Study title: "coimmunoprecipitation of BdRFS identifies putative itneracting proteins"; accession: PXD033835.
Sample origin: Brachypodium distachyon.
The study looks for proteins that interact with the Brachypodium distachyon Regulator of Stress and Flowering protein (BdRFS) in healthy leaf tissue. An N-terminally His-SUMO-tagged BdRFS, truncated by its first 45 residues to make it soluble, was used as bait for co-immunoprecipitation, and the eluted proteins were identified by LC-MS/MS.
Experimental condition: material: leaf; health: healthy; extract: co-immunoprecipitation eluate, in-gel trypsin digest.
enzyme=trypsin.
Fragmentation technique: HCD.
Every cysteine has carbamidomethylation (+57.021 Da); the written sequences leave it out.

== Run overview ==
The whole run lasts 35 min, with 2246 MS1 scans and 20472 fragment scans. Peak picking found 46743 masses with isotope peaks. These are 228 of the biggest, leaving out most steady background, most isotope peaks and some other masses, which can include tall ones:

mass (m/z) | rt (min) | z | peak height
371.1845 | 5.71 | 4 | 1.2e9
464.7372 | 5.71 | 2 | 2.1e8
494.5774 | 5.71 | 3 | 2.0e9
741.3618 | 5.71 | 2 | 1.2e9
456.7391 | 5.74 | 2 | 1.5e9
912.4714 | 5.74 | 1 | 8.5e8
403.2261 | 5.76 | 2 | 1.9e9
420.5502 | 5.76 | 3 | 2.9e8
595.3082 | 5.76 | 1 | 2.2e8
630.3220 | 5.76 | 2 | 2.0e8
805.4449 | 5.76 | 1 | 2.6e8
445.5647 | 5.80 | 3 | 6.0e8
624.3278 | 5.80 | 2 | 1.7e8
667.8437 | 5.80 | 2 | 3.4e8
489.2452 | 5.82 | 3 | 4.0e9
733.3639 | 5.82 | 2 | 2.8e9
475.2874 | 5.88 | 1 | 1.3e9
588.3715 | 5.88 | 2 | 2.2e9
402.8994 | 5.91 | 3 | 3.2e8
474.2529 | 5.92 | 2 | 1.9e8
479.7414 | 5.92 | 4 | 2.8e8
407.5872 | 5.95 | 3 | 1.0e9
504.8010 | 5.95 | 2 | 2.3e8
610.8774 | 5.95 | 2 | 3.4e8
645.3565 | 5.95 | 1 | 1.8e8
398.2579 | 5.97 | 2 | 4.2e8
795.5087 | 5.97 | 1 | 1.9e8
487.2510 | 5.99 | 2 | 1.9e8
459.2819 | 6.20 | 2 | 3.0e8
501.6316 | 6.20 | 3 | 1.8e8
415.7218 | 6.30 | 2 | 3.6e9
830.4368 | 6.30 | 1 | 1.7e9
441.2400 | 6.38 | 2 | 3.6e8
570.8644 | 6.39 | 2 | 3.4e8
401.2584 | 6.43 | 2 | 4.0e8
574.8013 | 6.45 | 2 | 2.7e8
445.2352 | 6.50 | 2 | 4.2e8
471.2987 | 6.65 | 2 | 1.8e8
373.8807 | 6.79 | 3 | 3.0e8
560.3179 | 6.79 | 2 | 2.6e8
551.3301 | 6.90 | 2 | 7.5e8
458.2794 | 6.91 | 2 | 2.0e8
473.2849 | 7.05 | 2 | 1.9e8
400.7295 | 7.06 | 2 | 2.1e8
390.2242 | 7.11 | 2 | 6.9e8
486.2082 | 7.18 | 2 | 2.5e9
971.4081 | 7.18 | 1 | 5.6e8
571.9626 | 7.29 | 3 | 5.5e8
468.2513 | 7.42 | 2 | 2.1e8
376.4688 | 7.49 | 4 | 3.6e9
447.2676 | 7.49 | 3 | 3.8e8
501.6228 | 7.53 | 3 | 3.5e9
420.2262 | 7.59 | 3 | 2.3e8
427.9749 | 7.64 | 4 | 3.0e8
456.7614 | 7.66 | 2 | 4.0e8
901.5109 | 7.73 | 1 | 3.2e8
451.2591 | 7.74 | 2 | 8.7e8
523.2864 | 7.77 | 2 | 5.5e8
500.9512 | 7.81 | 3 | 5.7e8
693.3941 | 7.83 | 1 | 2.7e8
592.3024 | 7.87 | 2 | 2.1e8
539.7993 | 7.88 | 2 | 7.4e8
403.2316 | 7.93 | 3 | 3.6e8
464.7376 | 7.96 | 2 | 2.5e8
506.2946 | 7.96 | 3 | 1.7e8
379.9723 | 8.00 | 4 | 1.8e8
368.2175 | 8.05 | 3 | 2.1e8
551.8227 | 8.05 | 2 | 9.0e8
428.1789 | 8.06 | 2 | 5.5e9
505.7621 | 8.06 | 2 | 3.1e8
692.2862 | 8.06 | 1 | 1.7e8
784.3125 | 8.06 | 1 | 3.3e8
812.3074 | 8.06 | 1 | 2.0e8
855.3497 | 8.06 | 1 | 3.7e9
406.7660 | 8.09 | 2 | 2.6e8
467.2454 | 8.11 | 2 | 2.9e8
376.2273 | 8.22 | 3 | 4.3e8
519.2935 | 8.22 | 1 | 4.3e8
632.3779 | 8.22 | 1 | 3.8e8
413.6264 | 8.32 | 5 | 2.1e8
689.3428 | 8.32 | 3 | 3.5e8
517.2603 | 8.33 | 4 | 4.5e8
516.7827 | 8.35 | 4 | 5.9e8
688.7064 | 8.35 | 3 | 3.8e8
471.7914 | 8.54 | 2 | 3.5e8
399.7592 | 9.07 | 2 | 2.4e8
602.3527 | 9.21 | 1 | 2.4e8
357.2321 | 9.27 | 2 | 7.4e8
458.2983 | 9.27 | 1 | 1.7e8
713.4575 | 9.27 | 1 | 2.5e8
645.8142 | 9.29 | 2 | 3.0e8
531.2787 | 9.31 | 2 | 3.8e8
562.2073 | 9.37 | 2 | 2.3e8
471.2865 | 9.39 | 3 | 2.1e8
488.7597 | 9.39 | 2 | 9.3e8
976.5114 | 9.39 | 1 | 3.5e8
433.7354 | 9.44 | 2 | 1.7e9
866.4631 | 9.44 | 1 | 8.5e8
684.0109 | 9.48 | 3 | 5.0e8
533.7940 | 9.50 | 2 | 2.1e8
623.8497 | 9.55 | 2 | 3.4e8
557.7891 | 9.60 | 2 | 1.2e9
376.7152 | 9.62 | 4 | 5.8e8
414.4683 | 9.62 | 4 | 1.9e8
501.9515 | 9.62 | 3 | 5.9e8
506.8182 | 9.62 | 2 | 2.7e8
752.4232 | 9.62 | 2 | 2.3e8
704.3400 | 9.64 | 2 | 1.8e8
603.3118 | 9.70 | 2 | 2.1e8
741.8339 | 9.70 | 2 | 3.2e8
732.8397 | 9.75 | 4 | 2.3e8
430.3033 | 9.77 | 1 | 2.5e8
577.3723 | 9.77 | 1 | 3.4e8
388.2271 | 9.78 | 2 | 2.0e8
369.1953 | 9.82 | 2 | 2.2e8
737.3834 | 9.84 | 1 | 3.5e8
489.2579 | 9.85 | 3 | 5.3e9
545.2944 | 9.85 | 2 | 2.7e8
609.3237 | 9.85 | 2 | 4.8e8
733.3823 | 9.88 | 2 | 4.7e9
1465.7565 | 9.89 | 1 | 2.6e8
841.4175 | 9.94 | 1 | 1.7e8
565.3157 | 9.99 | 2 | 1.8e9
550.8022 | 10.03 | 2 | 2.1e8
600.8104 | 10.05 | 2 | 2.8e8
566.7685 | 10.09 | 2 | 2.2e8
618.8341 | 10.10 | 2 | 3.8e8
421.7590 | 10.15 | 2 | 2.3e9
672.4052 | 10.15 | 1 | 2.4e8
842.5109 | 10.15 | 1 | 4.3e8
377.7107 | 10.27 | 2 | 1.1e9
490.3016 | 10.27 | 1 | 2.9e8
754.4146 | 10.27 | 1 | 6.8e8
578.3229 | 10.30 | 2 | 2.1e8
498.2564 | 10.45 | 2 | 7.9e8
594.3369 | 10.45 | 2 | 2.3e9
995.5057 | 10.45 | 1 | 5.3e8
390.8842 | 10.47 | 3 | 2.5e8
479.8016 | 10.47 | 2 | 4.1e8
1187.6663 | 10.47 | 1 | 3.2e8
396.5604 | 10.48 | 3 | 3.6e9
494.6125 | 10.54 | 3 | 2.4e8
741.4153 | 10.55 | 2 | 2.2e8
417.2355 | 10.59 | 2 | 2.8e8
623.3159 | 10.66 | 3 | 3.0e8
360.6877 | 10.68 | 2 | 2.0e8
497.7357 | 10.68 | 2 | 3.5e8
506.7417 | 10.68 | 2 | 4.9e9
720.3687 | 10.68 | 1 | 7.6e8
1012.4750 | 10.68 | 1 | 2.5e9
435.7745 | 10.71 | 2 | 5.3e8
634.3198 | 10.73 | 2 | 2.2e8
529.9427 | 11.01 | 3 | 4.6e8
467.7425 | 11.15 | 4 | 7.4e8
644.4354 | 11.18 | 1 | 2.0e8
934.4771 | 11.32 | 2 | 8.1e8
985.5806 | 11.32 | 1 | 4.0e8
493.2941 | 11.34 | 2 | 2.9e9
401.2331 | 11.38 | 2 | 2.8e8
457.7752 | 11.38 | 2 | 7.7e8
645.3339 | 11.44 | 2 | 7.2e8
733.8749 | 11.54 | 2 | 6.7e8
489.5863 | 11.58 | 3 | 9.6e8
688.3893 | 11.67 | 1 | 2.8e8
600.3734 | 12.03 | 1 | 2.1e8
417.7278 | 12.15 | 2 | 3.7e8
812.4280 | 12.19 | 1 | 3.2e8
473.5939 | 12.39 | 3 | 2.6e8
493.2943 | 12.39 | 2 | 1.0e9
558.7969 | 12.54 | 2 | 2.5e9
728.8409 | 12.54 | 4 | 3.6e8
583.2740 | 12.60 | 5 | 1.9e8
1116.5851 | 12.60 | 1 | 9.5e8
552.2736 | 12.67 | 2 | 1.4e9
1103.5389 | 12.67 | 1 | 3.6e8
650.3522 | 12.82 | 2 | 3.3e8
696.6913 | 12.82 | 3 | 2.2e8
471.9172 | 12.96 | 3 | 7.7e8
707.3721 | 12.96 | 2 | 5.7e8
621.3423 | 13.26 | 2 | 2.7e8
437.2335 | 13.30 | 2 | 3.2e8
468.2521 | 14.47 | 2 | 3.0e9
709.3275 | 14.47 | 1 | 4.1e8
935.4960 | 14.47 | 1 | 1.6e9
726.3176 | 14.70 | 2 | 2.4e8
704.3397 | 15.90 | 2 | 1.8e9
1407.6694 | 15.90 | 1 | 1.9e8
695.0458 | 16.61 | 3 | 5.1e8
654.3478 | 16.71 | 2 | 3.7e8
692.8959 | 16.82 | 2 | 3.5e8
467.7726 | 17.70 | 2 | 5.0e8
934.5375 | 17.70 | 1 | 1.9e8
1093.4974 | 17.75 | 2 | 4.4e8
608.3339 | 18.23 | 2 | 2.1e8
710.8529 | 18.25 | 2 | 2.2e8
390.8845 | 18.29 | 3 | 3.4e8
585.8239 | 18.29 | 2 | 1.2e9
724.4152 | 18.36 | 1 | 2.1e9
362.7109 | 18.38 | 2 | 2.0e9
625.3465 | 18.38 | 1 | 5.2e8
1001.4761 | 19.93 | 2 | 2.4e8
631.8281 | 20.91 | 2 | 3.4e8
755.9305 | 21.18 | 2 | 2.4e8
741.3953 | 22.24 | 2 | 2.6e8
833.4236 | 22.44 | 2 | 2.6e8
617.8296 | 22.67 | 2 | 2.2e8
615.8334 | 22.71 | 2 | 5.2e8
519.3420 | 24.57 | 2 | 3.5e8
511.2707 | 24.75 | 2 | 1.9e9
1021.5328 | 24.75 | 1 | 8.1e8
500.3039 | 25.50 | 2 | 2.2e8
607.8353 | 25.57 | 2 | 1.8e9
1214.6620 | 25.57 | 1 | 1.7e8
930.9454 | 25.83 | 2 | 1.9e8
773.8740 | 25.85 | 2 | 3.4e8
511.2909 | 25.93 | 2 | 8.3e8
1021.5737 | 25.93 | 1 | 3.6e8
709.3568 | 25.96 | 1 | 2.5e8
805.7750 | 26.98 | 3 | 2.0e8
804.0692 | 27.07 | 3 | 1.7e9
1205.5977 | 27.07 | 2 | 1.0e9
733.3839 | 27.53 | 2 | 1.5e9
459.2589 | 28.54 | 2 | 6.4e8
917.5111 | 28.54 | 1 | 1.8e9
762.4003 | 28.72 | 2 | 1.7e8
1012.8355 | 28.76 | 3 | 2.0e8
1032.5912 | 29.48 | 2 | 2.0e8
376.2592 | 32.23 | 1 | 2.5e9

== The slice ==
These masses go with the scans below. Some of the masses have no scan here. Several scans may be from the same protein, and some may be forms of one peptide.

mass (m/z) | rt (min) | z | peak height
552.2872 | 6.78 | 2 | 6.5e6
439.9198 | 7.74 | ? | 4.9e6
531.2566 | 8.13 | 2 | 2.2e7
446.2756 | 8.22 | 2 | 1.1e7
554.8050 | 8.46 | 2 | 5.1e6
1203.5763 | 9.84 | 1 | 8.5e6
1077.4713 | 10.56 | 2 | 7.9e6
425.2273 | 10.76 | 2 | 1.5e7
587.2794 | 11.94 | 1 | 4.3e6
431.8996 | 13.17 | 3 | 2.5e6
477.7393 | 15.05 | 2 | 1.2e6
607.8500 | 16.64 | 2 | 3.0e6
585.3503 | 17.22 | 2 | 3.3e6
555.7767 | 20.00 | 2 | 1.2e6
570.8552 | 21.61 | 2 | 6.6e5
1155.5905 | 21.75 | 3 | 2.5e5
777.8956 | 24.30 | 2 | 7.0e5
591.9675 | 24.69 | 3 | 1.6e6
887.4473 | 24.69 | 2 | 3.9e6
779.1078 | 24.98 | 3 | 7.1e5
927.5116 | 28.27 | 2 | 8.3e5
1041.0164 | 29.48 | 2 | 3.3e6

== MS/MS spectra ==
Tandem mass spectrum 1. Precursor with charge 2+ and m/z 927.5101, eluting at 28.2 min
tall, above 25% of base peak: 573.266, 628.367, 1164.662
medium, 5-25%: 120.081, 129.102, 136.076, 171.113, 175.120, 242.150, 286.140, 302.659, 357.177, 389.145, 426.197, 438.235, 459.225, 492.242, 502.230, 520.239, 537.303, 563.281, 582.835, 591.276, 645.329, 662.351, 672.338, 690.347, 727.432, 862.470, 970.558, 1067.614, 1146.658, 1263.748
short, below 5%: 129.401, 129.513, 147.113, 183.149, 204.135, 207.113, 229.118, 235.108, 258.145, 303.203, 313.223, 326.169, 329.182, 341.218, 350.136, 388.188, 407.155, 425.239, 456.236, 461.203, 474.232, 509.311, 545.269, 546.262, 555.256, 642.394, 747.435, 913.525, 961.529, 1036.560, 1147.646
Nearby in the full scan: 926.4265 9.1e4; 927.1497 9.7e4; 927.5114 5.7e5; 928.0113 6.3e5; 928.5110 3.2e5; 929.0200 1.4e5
Fragment ions: imm. F (120.08), y1-H2O (129.10), y1 (147.11), GL internal (171.11), y2 (204.14), a2 (207.11), LD internal (229.12), b2 (235.11), GLA internal (242.15), DGL internal (286.14), y3 (303.20), PLD internal (326.17), GLAV internal (341.22), b3 (350.14), DGLA internal (357.18), b4-H2O (389.15), b4 (407.16), VPLD internal (425.24), PPGSV internal (438.24), a5 (492.24), b5-H2O (502.23), b5 (520.24), PPGSVV internal (537.30), a6 (563.28), b6-H2O (573.27), y12²⁺ (582.84), b6 (591.28), y6 (628.37), a7 (662.35), b7-H2O (672.34), b7 (690.35), y7 (727.43), y9 (913.53), y10 (970.56), y11 (1067.61), y12-H2O (1146.66), y12-NH3 (1147.65), y12 (1164.66), y13 (1263.75)
Hits: {"SFDGLAVPPGSVVPLDVGK": "99%"}

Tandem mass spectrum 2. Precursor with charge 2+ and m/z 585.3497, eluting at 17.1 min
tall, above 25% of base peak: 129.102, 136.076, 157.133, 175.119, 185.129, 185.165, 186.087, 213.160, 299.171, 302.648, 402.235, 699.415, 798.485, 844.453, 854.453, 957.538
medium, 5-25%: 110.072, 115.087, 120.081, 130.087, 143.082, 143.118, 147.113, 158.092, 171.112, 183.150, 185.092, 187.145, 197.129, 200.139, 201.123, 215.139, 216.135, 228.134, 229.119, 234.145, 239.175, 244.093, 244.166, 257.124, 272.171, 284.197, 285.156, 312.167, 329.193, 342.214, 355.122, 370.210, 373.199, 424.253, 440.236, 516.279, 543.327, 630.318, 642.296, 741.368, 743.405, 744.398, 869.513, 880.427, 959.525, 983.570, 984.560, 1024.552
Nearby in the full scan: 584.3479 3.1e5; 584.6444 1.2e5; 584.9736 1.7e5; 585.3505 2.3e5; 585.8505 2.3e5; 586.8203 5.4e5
Fragment ions: y1-H2O (129.10), y1-NH3 (130.09), y1 (147.11), a2 (185.17), b2 (213.16), y2-H2O (216.14), y2 (234.15), y4 (402.24), y5 (516.28), y6 (630.32), y7 (743.41), y8 (844.45), y9 (957.54)
Hits: {"IVLTINNPASK": "99%"}

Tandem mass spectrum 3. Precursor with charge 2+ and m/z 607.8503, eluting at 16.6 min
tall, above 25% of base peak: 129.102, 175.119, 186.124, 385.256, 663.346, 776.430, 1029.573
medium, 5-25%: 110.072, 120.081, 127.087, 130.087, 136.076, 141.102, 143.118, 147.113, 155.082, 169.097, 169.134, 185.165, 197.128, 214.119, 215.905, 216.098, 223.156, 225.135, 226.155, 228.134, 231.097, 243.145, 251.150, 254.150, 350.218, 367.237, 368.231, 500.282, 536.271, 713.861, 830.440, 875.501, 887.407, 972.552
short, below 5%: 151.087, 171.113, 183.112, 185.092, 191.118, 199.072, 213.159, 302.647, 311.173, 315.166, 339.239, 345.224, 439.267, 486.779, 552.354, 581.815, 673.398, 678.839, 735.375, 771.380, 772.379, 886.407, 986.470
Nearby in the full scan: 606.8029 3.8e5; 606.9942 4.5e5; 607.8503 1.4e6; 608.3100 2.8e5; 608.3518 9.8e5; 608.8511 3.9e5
Fragment ions: GP-CO internal (127.09), imm. Y (136.08), GP internal (155.08), b2-NH3 (169.10), PV-CO internal (169.13), y1 (175.12), VI-CO internal (185.17), b2 (186.12), PV internal (197.13), VI internal (213.16), b3-H2O (225.14), b3 (243.15), GPV internal (254.15), y3-NH3 (368.23), y3 (385.26), b5 (439.27), y8²⁺ (486.78), y4 (500.28), b6 (552.35), y5 (663.35), y6 (776.43), b8 (830.44), y7 (875.50), y8 (972.55), y9 (1029.57)
Hits: {"GKGPVIYDPLR": "99%"}

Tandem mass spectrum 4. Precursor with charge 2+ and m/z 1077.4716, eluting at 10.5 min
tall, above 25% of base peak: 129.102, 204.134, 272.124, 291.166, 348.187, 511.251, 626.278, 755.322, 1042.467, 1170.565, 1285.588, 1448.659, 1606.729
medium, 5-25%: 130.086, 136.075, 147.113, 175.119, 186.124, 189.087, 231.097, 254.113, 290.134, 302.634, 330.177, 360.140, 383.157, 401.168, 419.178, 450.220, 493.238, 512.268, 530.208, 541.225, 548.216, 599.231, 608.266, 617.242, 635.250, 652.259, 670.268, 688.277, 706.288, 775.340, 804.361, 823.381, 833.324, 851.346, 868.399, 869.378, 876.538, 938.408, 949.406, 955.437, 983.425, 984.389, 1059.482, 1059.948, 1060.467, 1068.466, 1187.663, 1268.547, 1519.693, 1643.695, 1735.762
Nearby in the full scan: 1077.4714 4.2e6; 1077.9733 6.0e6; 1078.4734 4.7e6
Fragment ions: y1-H2O (129.10), y1-NH3 (130.09), imm. Y (136.08), y1 (147.11), y2-H2O (186.12), b2 (189.09), y2 (204.13), TE internal (231.10), b3-H2O (272.12), b3 (290.13), y3 (291.17), y4-H2O (330.18), y4 (348.19), TEE internal (360.14), b4-H2O (401.17), b4 (419.18), y5-H2O (493.24), y5 (511.25), b5-H2O (530.21), b5 (548.22), y6-H2O (608.27), b6-H2O (617.24), y6 (626.28), b6 (635.25), b7-H2O (688.28), b7 (706.29), y7 (755.32), b8-H2O (851.35), y8 (868.40), y9-NH3 (938.41), y9 (955.44), y18²⁺ (983.43), b9 (984.39), y10 (1042.47), precursor-H2O²⁺ (1068.47), y11 (1170.57), y12 (1285.59), y13 (1448.66), y14 (1519.69), y15 (1606.73), b15 (1643.70), y16 (1735.76)
Hits: {"STTEESAYDKSSIEDYGSGK": "99%"}

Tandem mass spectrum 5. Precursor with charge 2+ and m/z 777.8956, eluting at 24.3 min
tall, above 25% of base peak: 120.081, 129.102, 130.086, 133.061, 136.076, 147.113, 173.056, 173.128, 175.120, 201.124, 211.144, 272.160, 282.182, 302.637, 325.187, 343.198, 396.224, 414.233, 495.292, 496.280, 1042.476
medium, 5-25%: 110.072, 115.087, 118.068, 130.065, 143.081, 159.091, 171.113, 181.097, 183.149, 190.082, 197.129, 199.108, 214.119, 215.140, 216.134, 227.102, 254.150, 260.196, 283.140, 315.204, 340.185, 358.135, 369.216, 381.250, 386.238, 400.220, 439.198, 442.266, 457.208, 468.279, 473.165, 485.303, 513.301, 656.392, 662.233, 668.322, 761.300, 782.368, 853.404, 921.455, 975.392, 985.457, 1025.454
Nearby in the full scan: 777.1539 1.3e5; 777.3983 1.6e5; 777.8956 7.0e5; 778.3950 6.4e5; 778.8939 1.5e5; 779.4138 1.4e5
Fragment ions: y1 (133.06), y2-NH3 (173.06), a2 (173.13), y2 (190.08), b2 (201.12), AAA internal (214.12), b3-H2O (254.15), b3 (272.16), PLA internal (282.18), a4 (315.20), b4-H2O (325.19), b4 (343.20), y4-NH3 (358.14), AVPL internal (381.25), a5 (386.24), b5-H2O (396.22), b5 (414.23), y5-NH3 (473.17), a6 (485.30), b6-H2O (495.29), b6 (513.30), y7 (662.23), y8 (761.30), y11-NH3 (1025.45), y11 (1042.48)
Hits: {"SLAAAVPLAVDGDNAGN": "99%"}

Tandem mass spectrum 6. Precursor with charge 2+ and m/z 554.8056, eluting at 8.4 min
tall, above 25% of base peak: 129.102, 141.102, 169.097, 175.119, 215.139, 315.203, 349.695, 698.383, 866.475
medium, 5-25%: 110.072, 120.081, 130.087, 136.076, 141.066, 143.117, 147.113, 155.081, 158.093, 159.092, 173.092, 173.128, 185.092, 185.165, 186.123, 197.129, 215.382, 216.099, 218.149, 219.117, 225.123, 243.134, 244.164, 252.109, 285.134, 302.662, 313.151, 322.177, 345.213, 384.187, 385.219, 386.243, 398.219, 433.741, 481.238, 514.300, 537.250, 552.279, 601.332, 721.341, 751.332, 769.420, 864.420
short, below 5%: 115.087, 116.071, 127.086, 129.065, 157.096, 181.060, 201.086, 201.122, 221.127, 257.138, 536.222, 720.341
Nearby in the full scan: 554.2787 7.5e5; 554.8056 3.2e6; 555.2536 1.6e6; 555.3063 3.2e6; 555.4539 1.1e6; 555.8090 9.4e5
Fragment ions: GA internal (129.07), y1-H2O (129.10), y1-NH3 (130.09), PA-CO internal (141.10), y1 (147.11), PS-CO internal (157.10), PA internal (169.10), PS internal (185.09), y2-NH3 (201.12), a2 (215.14), SGA internal (216.10), y2 (218.15), b2-H2O (225.12), b2 (243.13), APSG internal (313.15), y3 (315.20), b3-H2O (322.18), y8²⁺ (349.70), PSGAA internal (384.19), y4 (386.24), y10²⁺ (433.74), PAPSGA internal (481.24), y6 (514.30), y7 (601.33), y8 (698.38), y9 (769.42), y10 (866.48)
Hits: {"ELPAPSGAAPAK": "99%"}

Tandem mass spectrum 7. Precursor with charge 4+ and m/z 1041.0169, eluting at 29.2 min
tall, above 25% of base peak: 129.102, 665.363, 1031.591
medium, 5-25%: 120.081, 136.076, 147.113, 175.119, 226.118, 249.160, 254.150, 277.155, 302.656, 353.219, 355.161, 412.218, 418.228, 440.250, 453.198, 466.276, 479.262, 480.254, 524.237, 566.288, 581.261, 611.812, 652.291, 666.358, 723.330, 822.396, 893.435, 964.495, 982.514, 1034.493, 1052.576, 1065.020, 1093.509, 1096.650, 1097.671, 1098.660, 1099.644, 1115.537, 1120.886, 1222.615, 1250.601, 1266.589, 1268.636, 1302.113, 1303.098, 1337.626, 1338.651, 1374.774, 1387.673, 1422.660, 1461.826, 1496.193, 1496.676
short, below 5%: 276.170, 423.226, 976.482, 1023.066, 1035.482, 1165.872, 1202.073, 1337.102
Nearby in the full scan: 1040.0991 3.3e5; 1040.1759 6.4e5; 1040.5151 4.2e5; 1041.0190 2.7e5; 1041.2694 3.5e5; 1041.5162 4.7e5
Fragment ions: imm. F (120.08), y1-H2O (129.10), imm. Y (136.08), y1 (147.11), a2 (249.16), b2 (277.16), y4 (418.23), b13 (1387.67)
Hits: {"YIAPEQ(+0.98)VPVQFGGLFKEDDTEFSTSDAVTELTVKPSSK": "20%", "YIAPEQVPVQFGGLFKEDDTEFSTSDAVTELTVKPSSK with an M+1 precursor": "15%", "YIAPEQVPVQ(+0.98)FGGLFKEDDTEFSTSDAVTELTVKPSSK": "15%", "something unlisted": "50%"}

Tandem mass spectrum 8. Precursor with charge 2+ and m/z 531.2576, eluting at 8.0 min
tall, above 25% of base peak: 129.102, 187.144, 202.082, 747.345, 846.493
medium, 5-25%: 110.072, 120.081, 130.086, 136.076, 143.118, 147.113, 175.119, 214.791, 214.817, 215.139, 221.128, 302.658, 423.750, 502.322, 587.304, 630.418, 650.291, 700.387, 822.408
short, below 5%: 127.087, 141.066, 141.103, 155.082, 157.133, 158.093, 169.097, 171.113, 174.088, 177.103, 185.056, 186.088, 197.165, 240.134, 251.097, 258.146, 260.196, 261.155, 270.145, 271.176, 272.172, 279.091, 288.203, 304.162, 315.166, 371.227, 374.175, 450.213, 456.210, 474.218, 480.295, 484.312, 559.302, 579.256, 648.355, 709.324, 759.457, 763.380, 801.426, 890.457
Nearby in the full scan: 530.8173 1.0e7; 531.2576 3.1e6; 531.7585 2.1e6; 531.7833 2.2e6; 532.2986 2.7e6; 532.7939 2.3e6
Fragment ions: y1-NH3 (158.09), a2 (174.09), y1 (175.12), b2-NH3 (185.06), b2 (202.08), b3 (315.17), y7²⁺ (374.18), y4 (450.21), y5 (579.26), y6 (650.29), y7 (747.35)
Hits: {"SNLPAEAM(+15.99)GR": "80%", "SNLPAESMGR": "5%"}
The fragments do not clearly separate these candidates.

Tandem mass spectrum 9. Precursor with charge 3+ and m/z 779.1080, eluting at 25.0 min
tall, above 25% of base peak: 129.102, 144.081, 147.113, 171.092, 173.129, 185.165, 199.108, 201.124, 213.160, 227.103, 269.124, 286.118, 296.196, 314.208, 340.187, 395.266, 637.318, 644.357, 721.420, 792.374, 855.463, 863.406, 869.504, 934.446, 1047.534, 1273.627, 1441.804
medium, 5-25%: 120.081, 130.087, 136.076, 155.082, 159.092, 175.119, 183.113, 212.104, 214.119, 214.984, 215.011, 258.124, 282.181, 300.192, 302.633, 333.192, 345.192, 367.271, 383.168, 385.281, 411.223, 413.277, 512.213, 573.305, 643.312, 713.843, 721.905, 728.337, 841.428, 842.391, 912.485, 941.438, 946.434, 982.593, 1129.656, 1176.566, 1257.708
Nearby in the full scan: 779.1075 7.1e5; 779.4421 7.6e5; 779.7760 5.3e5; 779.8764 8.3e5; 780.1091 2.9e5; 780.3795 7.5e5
Fragment ions: imm. F (120.08), y1 (175.12), a2 (185.17), b2 (213.16), NPG internal (269.12), VTV-H2O internal (282.18), b3-H2O (296.20), VTV internal (300.19), b3 (314.21), NPGN internal (383.17), a4 (385.28), b4-H2O (395.27), b4 (413.28), PSGAFI internal (573.31), y5 (644.36), y16²⁺ (855.46), y7 (869.50), y17²⁺ (912.49), y8 (982.59), y9 (1129.66), y11 (1257.71), y13 (1441.80)
Hits: {"LVTVVNPGNPSGAFIPKPMLQR": "99%"}

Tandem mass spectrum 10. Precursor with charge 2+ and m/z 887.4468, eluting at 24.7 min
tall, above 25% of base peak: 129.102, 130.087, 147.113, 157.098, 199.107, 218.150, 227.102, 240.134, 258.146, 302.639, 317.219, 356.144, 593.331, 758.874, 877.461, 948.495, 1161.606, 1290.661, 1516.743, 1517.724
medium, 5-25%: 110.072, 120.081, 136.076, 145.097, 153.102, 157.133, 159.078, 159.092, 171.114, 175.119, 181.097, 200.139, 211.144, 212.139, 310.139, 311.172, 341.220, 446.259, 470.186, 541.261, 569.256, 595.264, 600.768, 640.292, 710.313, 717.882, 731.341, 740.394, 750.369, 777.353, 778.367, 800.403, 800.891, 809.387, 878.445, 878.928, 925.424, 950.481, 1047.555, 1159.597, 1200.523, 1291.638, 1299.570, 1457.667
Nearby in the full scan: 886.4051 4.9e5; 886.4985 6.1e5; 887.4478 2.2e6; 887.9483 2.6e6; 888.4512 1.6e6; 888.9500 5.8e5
Fragment ions: imm. H (110.07), imm. F (120.08), a2 (129.10), y1-NH3 (130.09), y1 (147.11), b2 (157.10), GT internal (159.08), VA internal (171.11), TP-H2O internal (181.10), TP internal (199.11), y2-H2O (200.14), y2 (218.15), PE internal (227.10), b3-H2O (240.13), b3 (258.15), y3 (317.22), PEE internal (356.14), y4 (446.26), PEEN internal (470.19), PEENV internal (569.26), y5 (593.33), b6-H2O (595.26), PEENVA internal (640.29), y6 (740.39), y13-NH3²⁺ (750.37), y13²⁺ (758.87), y14-H2O²⁺ (800.40), y14-NH3²⁺ (800.89), y7 (877.46), precursor-H2O²⁺ (878.45), precursor-NH3²⁺ (878.93), y8 (948.50), y9 (1047.56), y10 (1161.61), y11 (1290.66), b13 (1457.67), y13 (1516.74)
Hits: {"VGTPEENVAHFFEVAK": "99%"}

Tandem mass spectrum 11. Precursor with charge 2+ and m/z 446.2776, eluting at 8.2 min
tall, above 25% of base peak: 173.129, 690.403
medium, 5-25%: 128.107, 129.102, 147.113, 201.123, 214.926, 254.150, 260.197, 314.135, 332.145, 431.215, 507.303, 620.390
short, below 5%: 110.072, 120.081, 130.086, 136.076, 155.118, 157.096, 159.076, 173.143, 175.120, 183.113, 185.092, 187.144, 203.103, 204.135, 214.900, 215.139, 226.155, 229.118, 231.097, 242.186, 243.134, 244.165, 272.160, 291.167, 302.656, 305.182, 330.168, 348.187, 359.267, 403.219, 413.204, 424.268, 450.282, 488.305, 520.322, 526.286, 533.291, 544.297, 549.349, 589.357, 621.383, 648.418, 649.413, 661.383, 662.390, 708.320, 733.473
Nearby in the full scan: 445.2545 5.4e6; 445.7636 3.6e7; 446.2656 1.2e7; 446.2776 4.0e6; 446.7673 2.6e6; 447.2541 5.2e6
Fragment ions: imm. F (120.08), b2 (159.08), y1 (175.12), a3 (244.17), b3-H2O (254.15), b3 (272.16), y3 (450.28), y4 (507.30), y5 (620.39), y6 (733.47)
Hits: {"GTILGFKR": "85%", "LEVVFRK with an M+1 precursor": "5%"}
The fragments do not clearly separate these candidates.

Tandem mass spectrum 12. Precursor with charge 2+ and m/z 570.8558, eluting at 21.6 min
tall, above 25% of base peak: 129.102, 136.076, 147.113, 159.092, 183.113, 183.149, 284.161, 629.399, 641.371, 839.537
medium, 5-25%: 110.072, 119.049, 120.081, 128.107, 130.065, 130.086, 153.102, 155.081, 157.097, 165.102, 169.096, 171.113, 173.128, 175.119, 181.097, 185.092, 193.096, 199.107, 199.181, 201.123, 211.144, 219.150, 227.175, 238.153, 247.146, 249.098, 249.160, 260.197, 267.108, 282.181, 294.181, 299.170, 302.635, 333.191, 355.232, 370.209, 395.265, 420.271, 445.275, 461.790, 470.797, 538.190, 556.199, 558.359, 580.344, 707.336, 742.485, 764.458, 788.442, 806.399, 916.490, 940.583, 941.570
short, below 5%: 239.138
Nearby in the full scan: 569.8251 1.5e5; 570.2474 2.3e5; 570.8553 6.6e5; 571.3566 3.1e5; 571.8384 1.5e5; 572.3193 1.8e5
Fragment ions: y1-H2O (129.10), y1-NH3 (130.09), y1 (147.11), a2 (173.13), b2-H2O (183.11), b2 (201.12), y2 (260.20), PIA internal (282.18), b3-H2O (284.16), ALN internal (299.17), ALNA internal (370.21), PIAL internal (395.27), y8²⁺ (420.27), y4 (445.28), y9-H2O²⁺ (461.79), y9²⁺ (470.80), y5 (558.36), PIALNA internal (580.34), y6 (629.40), y7 (742.49), y8 (839.54), y9 (940.58)
Hits: {"VTTPIALNALK": "99%"}

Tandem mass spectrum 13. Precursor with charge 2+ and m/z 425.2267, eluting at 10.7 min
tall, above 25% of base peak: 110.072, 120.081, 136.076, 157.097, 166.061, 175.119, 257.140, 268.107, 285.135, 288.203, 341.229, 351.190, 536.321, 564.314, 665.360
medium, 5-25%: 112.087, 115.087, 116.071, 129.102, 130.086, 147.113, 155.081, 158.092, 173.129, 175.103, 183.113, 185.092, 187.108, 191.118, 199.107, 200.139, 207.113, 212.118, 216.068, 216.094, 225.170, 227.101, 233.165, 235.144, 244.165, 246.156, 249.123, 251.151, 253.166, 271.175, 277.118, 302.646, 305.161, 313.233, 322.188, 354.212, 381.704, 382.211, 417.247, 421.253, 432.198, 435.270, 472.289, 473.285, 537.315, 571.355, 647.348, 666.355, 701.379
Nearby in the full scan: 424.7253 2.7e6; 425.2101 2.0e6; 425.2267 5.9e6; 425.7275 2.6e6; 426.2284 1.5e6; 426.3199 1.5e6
Fragment ions: imm. R-NH3 (112.09), imm. F (120.08), a2 (157.10), y1-NH3 (158.09), y1 (175.12), b2 (185.09), y2-NH3 (305.16), y2 (322.19), y6²⁺ (381.70), y3 (435.27), y4 (536.32), y5-H2O (647.35), y5 (665.36)
Hits: {"SPETLFR": "99%"}

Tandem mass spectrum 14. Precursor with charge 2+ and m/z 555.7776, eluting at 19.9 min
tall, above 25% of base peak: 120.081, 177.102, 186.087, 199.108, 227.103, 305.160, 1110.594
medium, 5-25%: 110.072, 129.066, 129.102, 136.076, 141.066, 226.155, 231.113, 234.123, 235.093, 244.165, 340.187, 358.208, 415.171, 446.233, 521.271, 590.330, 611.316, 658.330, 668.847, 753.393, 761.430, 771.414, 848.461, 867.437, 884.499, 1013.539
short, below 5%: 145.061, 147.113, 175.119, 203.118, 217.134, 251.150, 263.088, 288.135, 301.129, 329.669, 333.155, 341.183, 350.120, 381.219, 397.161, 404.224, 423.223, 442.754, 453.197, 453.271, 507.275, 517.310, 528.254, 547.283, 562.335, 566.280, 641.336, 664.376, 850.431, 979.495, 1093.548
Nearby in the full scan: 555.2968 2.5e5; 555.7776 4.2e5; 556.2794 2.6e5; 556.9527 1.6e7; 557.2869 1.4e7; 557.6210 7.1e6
Fragment ions: imm. F (120.08), y1 (175.12), a2 (235.09), b2 (263.09), b3 (350.12), y6²⁺ (381.22), y3 (404.22), y4 (517.31), y5 (664.38), y6 (761.43), y7 (848.46), y8 (979.50)
Hits: {"MMSPFLTQR": "99%"}

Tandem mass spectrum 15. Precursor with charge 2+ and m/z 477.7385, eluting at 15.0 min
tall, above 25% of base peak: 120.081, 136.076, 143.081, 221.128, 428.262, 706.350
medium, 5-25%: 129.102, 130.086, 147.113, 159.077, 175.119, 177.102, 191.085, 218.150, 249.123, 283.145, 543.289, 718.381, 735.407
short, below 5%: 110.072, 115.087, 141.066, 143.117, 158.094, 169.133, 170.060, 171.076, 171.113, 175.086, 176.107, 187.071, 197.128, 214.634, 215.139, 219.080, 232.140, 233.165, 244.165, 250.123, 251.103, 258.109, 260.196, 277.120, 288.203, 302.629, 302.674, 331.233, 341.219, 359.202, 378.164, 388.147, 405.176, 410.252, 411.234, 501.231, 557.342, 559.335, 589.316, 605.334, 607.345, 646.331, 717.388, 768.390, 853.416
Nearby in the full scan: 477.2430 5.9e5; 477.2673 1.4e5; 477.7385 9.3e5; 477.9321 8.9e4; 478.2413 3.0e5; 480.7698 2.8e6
Fragment ions: imm. F (120.08), imm. Y (136.08), y1-NH3 (158.09), PV-CO internal (169.13), y1 (175.12), PV internal (197.13), y4²⁺ (214.63), a2 (221.13), y2 (232.14), b2 (249.12), y4-H2O (410.25), y4-NH3 (411.23), y4 (428.26), y5 (543.29), y6 (706.35), y7 (853.42)
Hits: {"TFYDPVGR": "99%"}

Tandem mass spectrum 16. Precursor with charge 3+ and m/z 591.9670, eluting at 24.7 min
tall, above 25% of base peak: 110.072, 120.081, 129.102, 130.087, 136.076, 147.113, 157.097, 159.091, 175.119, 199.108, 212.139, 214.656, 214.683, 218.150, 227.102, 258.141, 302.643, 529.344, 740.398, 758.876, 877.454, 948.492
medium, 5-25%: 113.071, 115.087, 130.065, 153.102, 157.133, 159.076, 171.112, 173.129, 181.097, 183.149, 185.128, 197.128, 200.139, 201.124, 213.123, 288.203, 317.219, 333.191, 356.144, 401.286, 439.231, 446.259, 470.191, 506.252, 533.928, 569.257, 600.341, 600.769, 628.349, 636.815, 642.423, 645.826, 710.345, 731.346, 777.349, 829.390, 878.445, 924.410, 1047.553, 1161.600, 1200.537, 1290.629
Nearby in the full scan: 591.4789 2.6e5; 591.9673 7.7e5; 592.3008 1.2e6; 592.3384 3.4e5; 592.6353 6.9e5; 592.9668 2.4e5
The same neutral mass as scan 10, in a different charge state and at about the same time. Shared peaks include scan 10's y3, y4, y6, y7, y8, y9, y10 and y13²⁺.
Fragment ions: imm. H (110.07), imm. F (120.08), a2 (129.10), y1-NH3 (130.09), y1 (147.11), b2 (157.10), GT internal (159.08), VA internal (171.11), TP-H2O internal (181.10), TP internal (199.11), y2-H2O (200.14), y2-NH3 (201.12), y2 (218.15), PE internal (227.10), b3 (258.14), y3 (317.22), PEE internal (356.14), y7²⁺ (439.23), y4 (446.26), PEEN internal (470.19), y13³⁺ (506.25), PEENV internal (569.26), y11-H2O²⁺ (636.82), y11²⁺ (645.83), y12²⁺ (710.35), y6 (740.40), y13²⁺ (758.88), y15-NH3²⁺ (829.39), y7 (877.45), y8 (948.49), y9 (1047.55), y10 (1161.60), y11 (1290.63)
Hits: {"VGTPEENVAHFFEVAK": "99%"}

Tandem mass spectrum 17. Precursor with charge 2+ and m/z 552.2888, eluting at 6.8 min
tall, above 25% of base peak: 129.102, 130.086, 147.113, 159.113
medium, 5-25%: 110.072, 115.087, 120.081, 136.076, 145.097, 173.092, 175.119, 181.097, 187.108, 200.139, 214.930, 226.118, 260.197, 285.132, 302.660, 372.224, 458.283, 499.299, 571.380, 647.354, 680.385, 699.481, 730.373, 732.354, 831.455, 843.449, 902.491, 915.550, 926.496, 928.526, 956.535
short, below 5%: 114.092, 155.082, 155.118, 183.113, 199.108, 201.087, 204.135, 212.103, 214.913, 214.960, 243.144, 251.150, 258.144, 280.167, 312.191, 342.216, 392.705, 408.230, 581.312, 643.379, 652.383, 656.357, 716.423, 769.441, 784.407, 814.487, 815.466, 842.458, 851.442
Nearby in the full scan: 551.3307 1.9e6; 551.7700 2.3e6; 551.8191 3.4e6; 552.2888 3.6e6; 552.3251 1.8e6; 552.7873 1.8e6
Fragment ions: imm. H (110.07), imm. F (120.08), y1-H2O (129.10), y1-NH3 (130.09), a2 (145.10), y1 (147.11), b2-H2O (155.08), b2 (173.09), y2-NH3 (258.14), y3 (372.22), y6²⁺ (392.71), y5 (647.35), b6 (732.35), y6 (784.41)
Hits: {"TAFHFQPQK": "75%", "something unlisted": "25%"}
Probably co-isolated: SVTDKPTLIK (2+, m/z 551.33): b2 (187.11), y2 (260.20), y5 (571.38), y6 (699.48), b8 (842.46), y8 (915.55)

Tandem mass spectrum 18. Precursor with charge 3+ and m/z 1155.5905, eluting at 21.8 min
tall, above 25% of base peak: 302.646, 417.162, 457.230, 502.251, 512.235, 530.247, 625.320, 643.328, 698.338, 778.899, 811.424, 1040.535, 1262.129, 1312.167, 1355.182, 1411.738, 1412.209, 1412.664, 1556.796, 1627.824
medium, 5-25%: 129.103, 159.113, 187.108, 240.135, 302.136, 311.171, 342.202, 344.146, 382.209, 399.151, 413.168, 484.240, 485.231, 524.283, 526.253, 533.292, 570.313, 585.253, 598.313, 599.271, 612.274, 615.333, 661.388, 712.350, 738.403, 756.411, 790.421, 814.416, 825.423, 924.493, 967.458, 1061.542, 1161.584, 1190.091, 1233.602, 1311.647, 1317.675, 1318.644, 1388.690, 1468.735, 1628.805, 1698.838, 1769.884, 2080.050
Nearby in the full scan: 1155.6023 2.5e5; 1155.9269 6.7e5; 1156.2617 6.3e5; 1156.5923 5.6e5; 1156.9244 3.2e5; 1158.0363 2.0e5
Fragment ions: y1-H2O (129.10), a2 (159.11), b2 (187.11), APA internal (240.14), b3 (302.14), APAA internal (311.17), DLI internal (342.20), DDL internal (344.15), PAAAA internal (382.21), b4-H2O (399.15), b4 (417.16), DDLI internal (457.23), a5 (502.25), b5-H2O (512.24), b5 (530.25), y4 (533.29), a6 (615.33), b6-H2O (625.32), b6 (643.33), y5 (661.39), b7-H2O (738.40), b7 (756.41), y16²⁺ (778.90), y6 (790.42), y17²⁺ (814.42), b8-H2O (825.42), b9-H2O (924.49), y23²⁺ (1040.54), y9 (1061.54), y27²⁺ (1161.58), y28²⁺ (1190.09), y29²⁺ (1233.60), y30²⁺ (1262.13), y31²⁺ (1311.65), y13 (1317.68), y32²⁺ (1355.18), y14 (1388.69), y33²⁺ (1411.74), y16 (1556.80), y17 (1627.82), y18 (1698.84), y19 (1769.88), y23 (2080.05)
Hits: {"SVDDLILSVGSGGGGAPAAAAAAPAAGGAAAAEEKKEEK": "99%"}

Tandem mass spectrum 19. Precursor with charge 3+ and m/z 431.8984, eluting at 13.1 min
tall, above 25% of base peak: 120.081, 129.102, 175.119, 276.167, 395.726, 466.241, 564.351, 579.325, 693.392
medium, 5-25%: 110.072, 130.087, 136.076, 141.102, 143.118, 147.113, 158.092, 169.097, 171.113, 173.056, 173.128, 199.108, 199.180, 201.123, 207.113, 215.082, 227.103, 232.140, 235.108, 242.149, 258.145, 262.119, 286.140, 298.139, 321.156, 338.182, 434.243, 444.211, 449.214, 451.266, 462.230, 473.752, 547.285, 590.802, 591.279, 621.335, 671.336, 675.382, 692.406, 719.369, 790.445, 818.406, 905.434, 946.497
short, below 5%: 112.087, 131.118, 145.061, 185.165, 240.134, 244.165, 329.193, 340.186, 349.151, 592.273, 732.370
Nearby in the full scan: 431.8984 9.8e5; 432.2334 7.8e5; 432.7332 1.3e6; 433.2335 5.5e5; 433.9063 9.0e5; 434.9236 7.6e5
Fragment ions: imm. R-NH3 (112.09), imm. F (120.08), y1-NH3 (158.09), a2 (173.13), y1 (175.12), b2 (201.12), FGG internal (262.12), y2 (276.17), SFGG internal (349.15), a5 (434.24), KEAD internal (444.21), b5 (462.23), y9²⁺ (473.75), y10²⁺ (547.29), y11²⁺ (590.80), y5 (591.28), y6 (719.37), y9 (946.50)
Hits: {"ISFGGLKEADTR": "99%"}

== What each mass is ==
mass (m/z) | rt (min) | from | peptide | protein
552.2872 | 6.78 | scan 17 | TAFHFQPQK (uncertain) | fructan beta-(2,1)-fructosidase (I1J037), if the peptide is right
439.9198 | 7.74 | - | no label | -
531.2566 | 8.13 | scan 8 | SNLPAEAM(+15.99)GR (uncertain) | -
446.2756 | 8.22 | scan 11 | GTILGFKR | Ribosomal protein L35A (I1H059)
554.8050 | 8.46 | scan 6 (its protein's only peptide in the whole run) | ELPAPSGAAPAK | H15 domain-containing protein (I1IPZ6) (rests on one peptide)
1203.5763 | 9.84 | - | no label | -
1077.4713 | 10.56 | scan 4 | STTEESAYDKSSIEDYGSGK | Uncharacterized protein (I1IXQ5)
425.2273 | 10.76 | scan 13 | SPETLFR | CRAL-TRIO domain-containing protein (I1HTV9)
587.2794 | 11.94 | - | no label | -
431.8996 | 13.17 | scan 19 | ISFGGLKEADTR | Aminotransferase class I/classII large domain-containing protein (I1HCK8)
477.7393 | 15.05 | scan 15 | TFYDPVGR | fructan beta-(2,1)-fructosidase (I1J037)
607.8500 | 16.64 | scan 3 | GKGPVIYDPLR | Uroporphyrinogen decarboxylase (I1H5Q1)
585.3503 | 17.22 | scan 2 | IVLTINNPASK | CRAL-TRIO domain-containing protein (I1HTV9)
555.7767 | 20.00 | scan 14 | MMSPFLTQR | CRAL-TRIO domain-containing protein (I1HTV9)
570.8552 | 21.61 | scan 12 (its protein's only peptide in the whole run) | VTTPIALNALK | X8 domain-containing protein (I1GTQ8) (rests on one peptide)
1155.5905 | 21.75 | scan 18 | SVDDLILSVGSGGGGAPAAAAAAPAAGGAAAAEEKKEEK | 60S acidic ribosomal protein P1 (I1I0I0)
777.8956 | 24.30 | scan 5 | SLAAAVPLAVDGDNAGN | Sucrose synthase (I1H037)
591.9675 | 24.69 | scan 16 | VGTPEENVAHFFEVAK | Uroporphyrinogen decarboxylase (I1H5Q1)
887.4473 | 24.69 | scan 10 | VGTPEENVAHFFEVAK | Uroporphyrinogen decarboxylase (I1H5Q1)
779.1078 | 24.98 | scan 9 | LVTVVNPGNPSGAFIPKPMLQR | Aminotransferase class I/classII large domain-containing protein (I1HCK8)
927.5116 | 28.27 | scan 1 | SFDGLAVPPGSVVPLDVGK | fructan beta-(2,1)-fructosidase (I1J037)
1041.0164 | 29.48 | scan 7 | YIAPEQ(+0.98)VPVQFGGLFKEDDTEFSTSDAVTELTVKPSSK (only a guess) | a variant or close relative of CRAL-TRIO domain-containing protein (I1HTV9), if the peptide is right

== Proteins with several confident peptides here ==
- Scans 1 and 15: 2 peptides of fructan beta-(2,1)-fructosidase (LOC100845254, I1J037). These scans cover residues 417-424 and 483-501 of its 679 residues. Scan 17 may belong here too.
- Scans 2, 13 and 14: 3 peptides of CRAL-TRIO domain-containing protein (LOC100838457, I1HTV9). These scans cover residues 425-433, 446-452 and 558-568 of its 585 residues. Scan 7 may belong here too.
- Scans 3, 10 and 16: 2 peptides of Uroporphyrinogen decarboxylase (LOC100822473, I1H5Q1). These scans cover residues 140-150 and 374-389 of its 393 residues.
- Scans 9 and 19: 2 peptides of Aminotransferase class I/classII large domain-containing protein (LOC100840219, I1HCK8). These scans cover residues 168-189 and 363-374 of its 394 residues.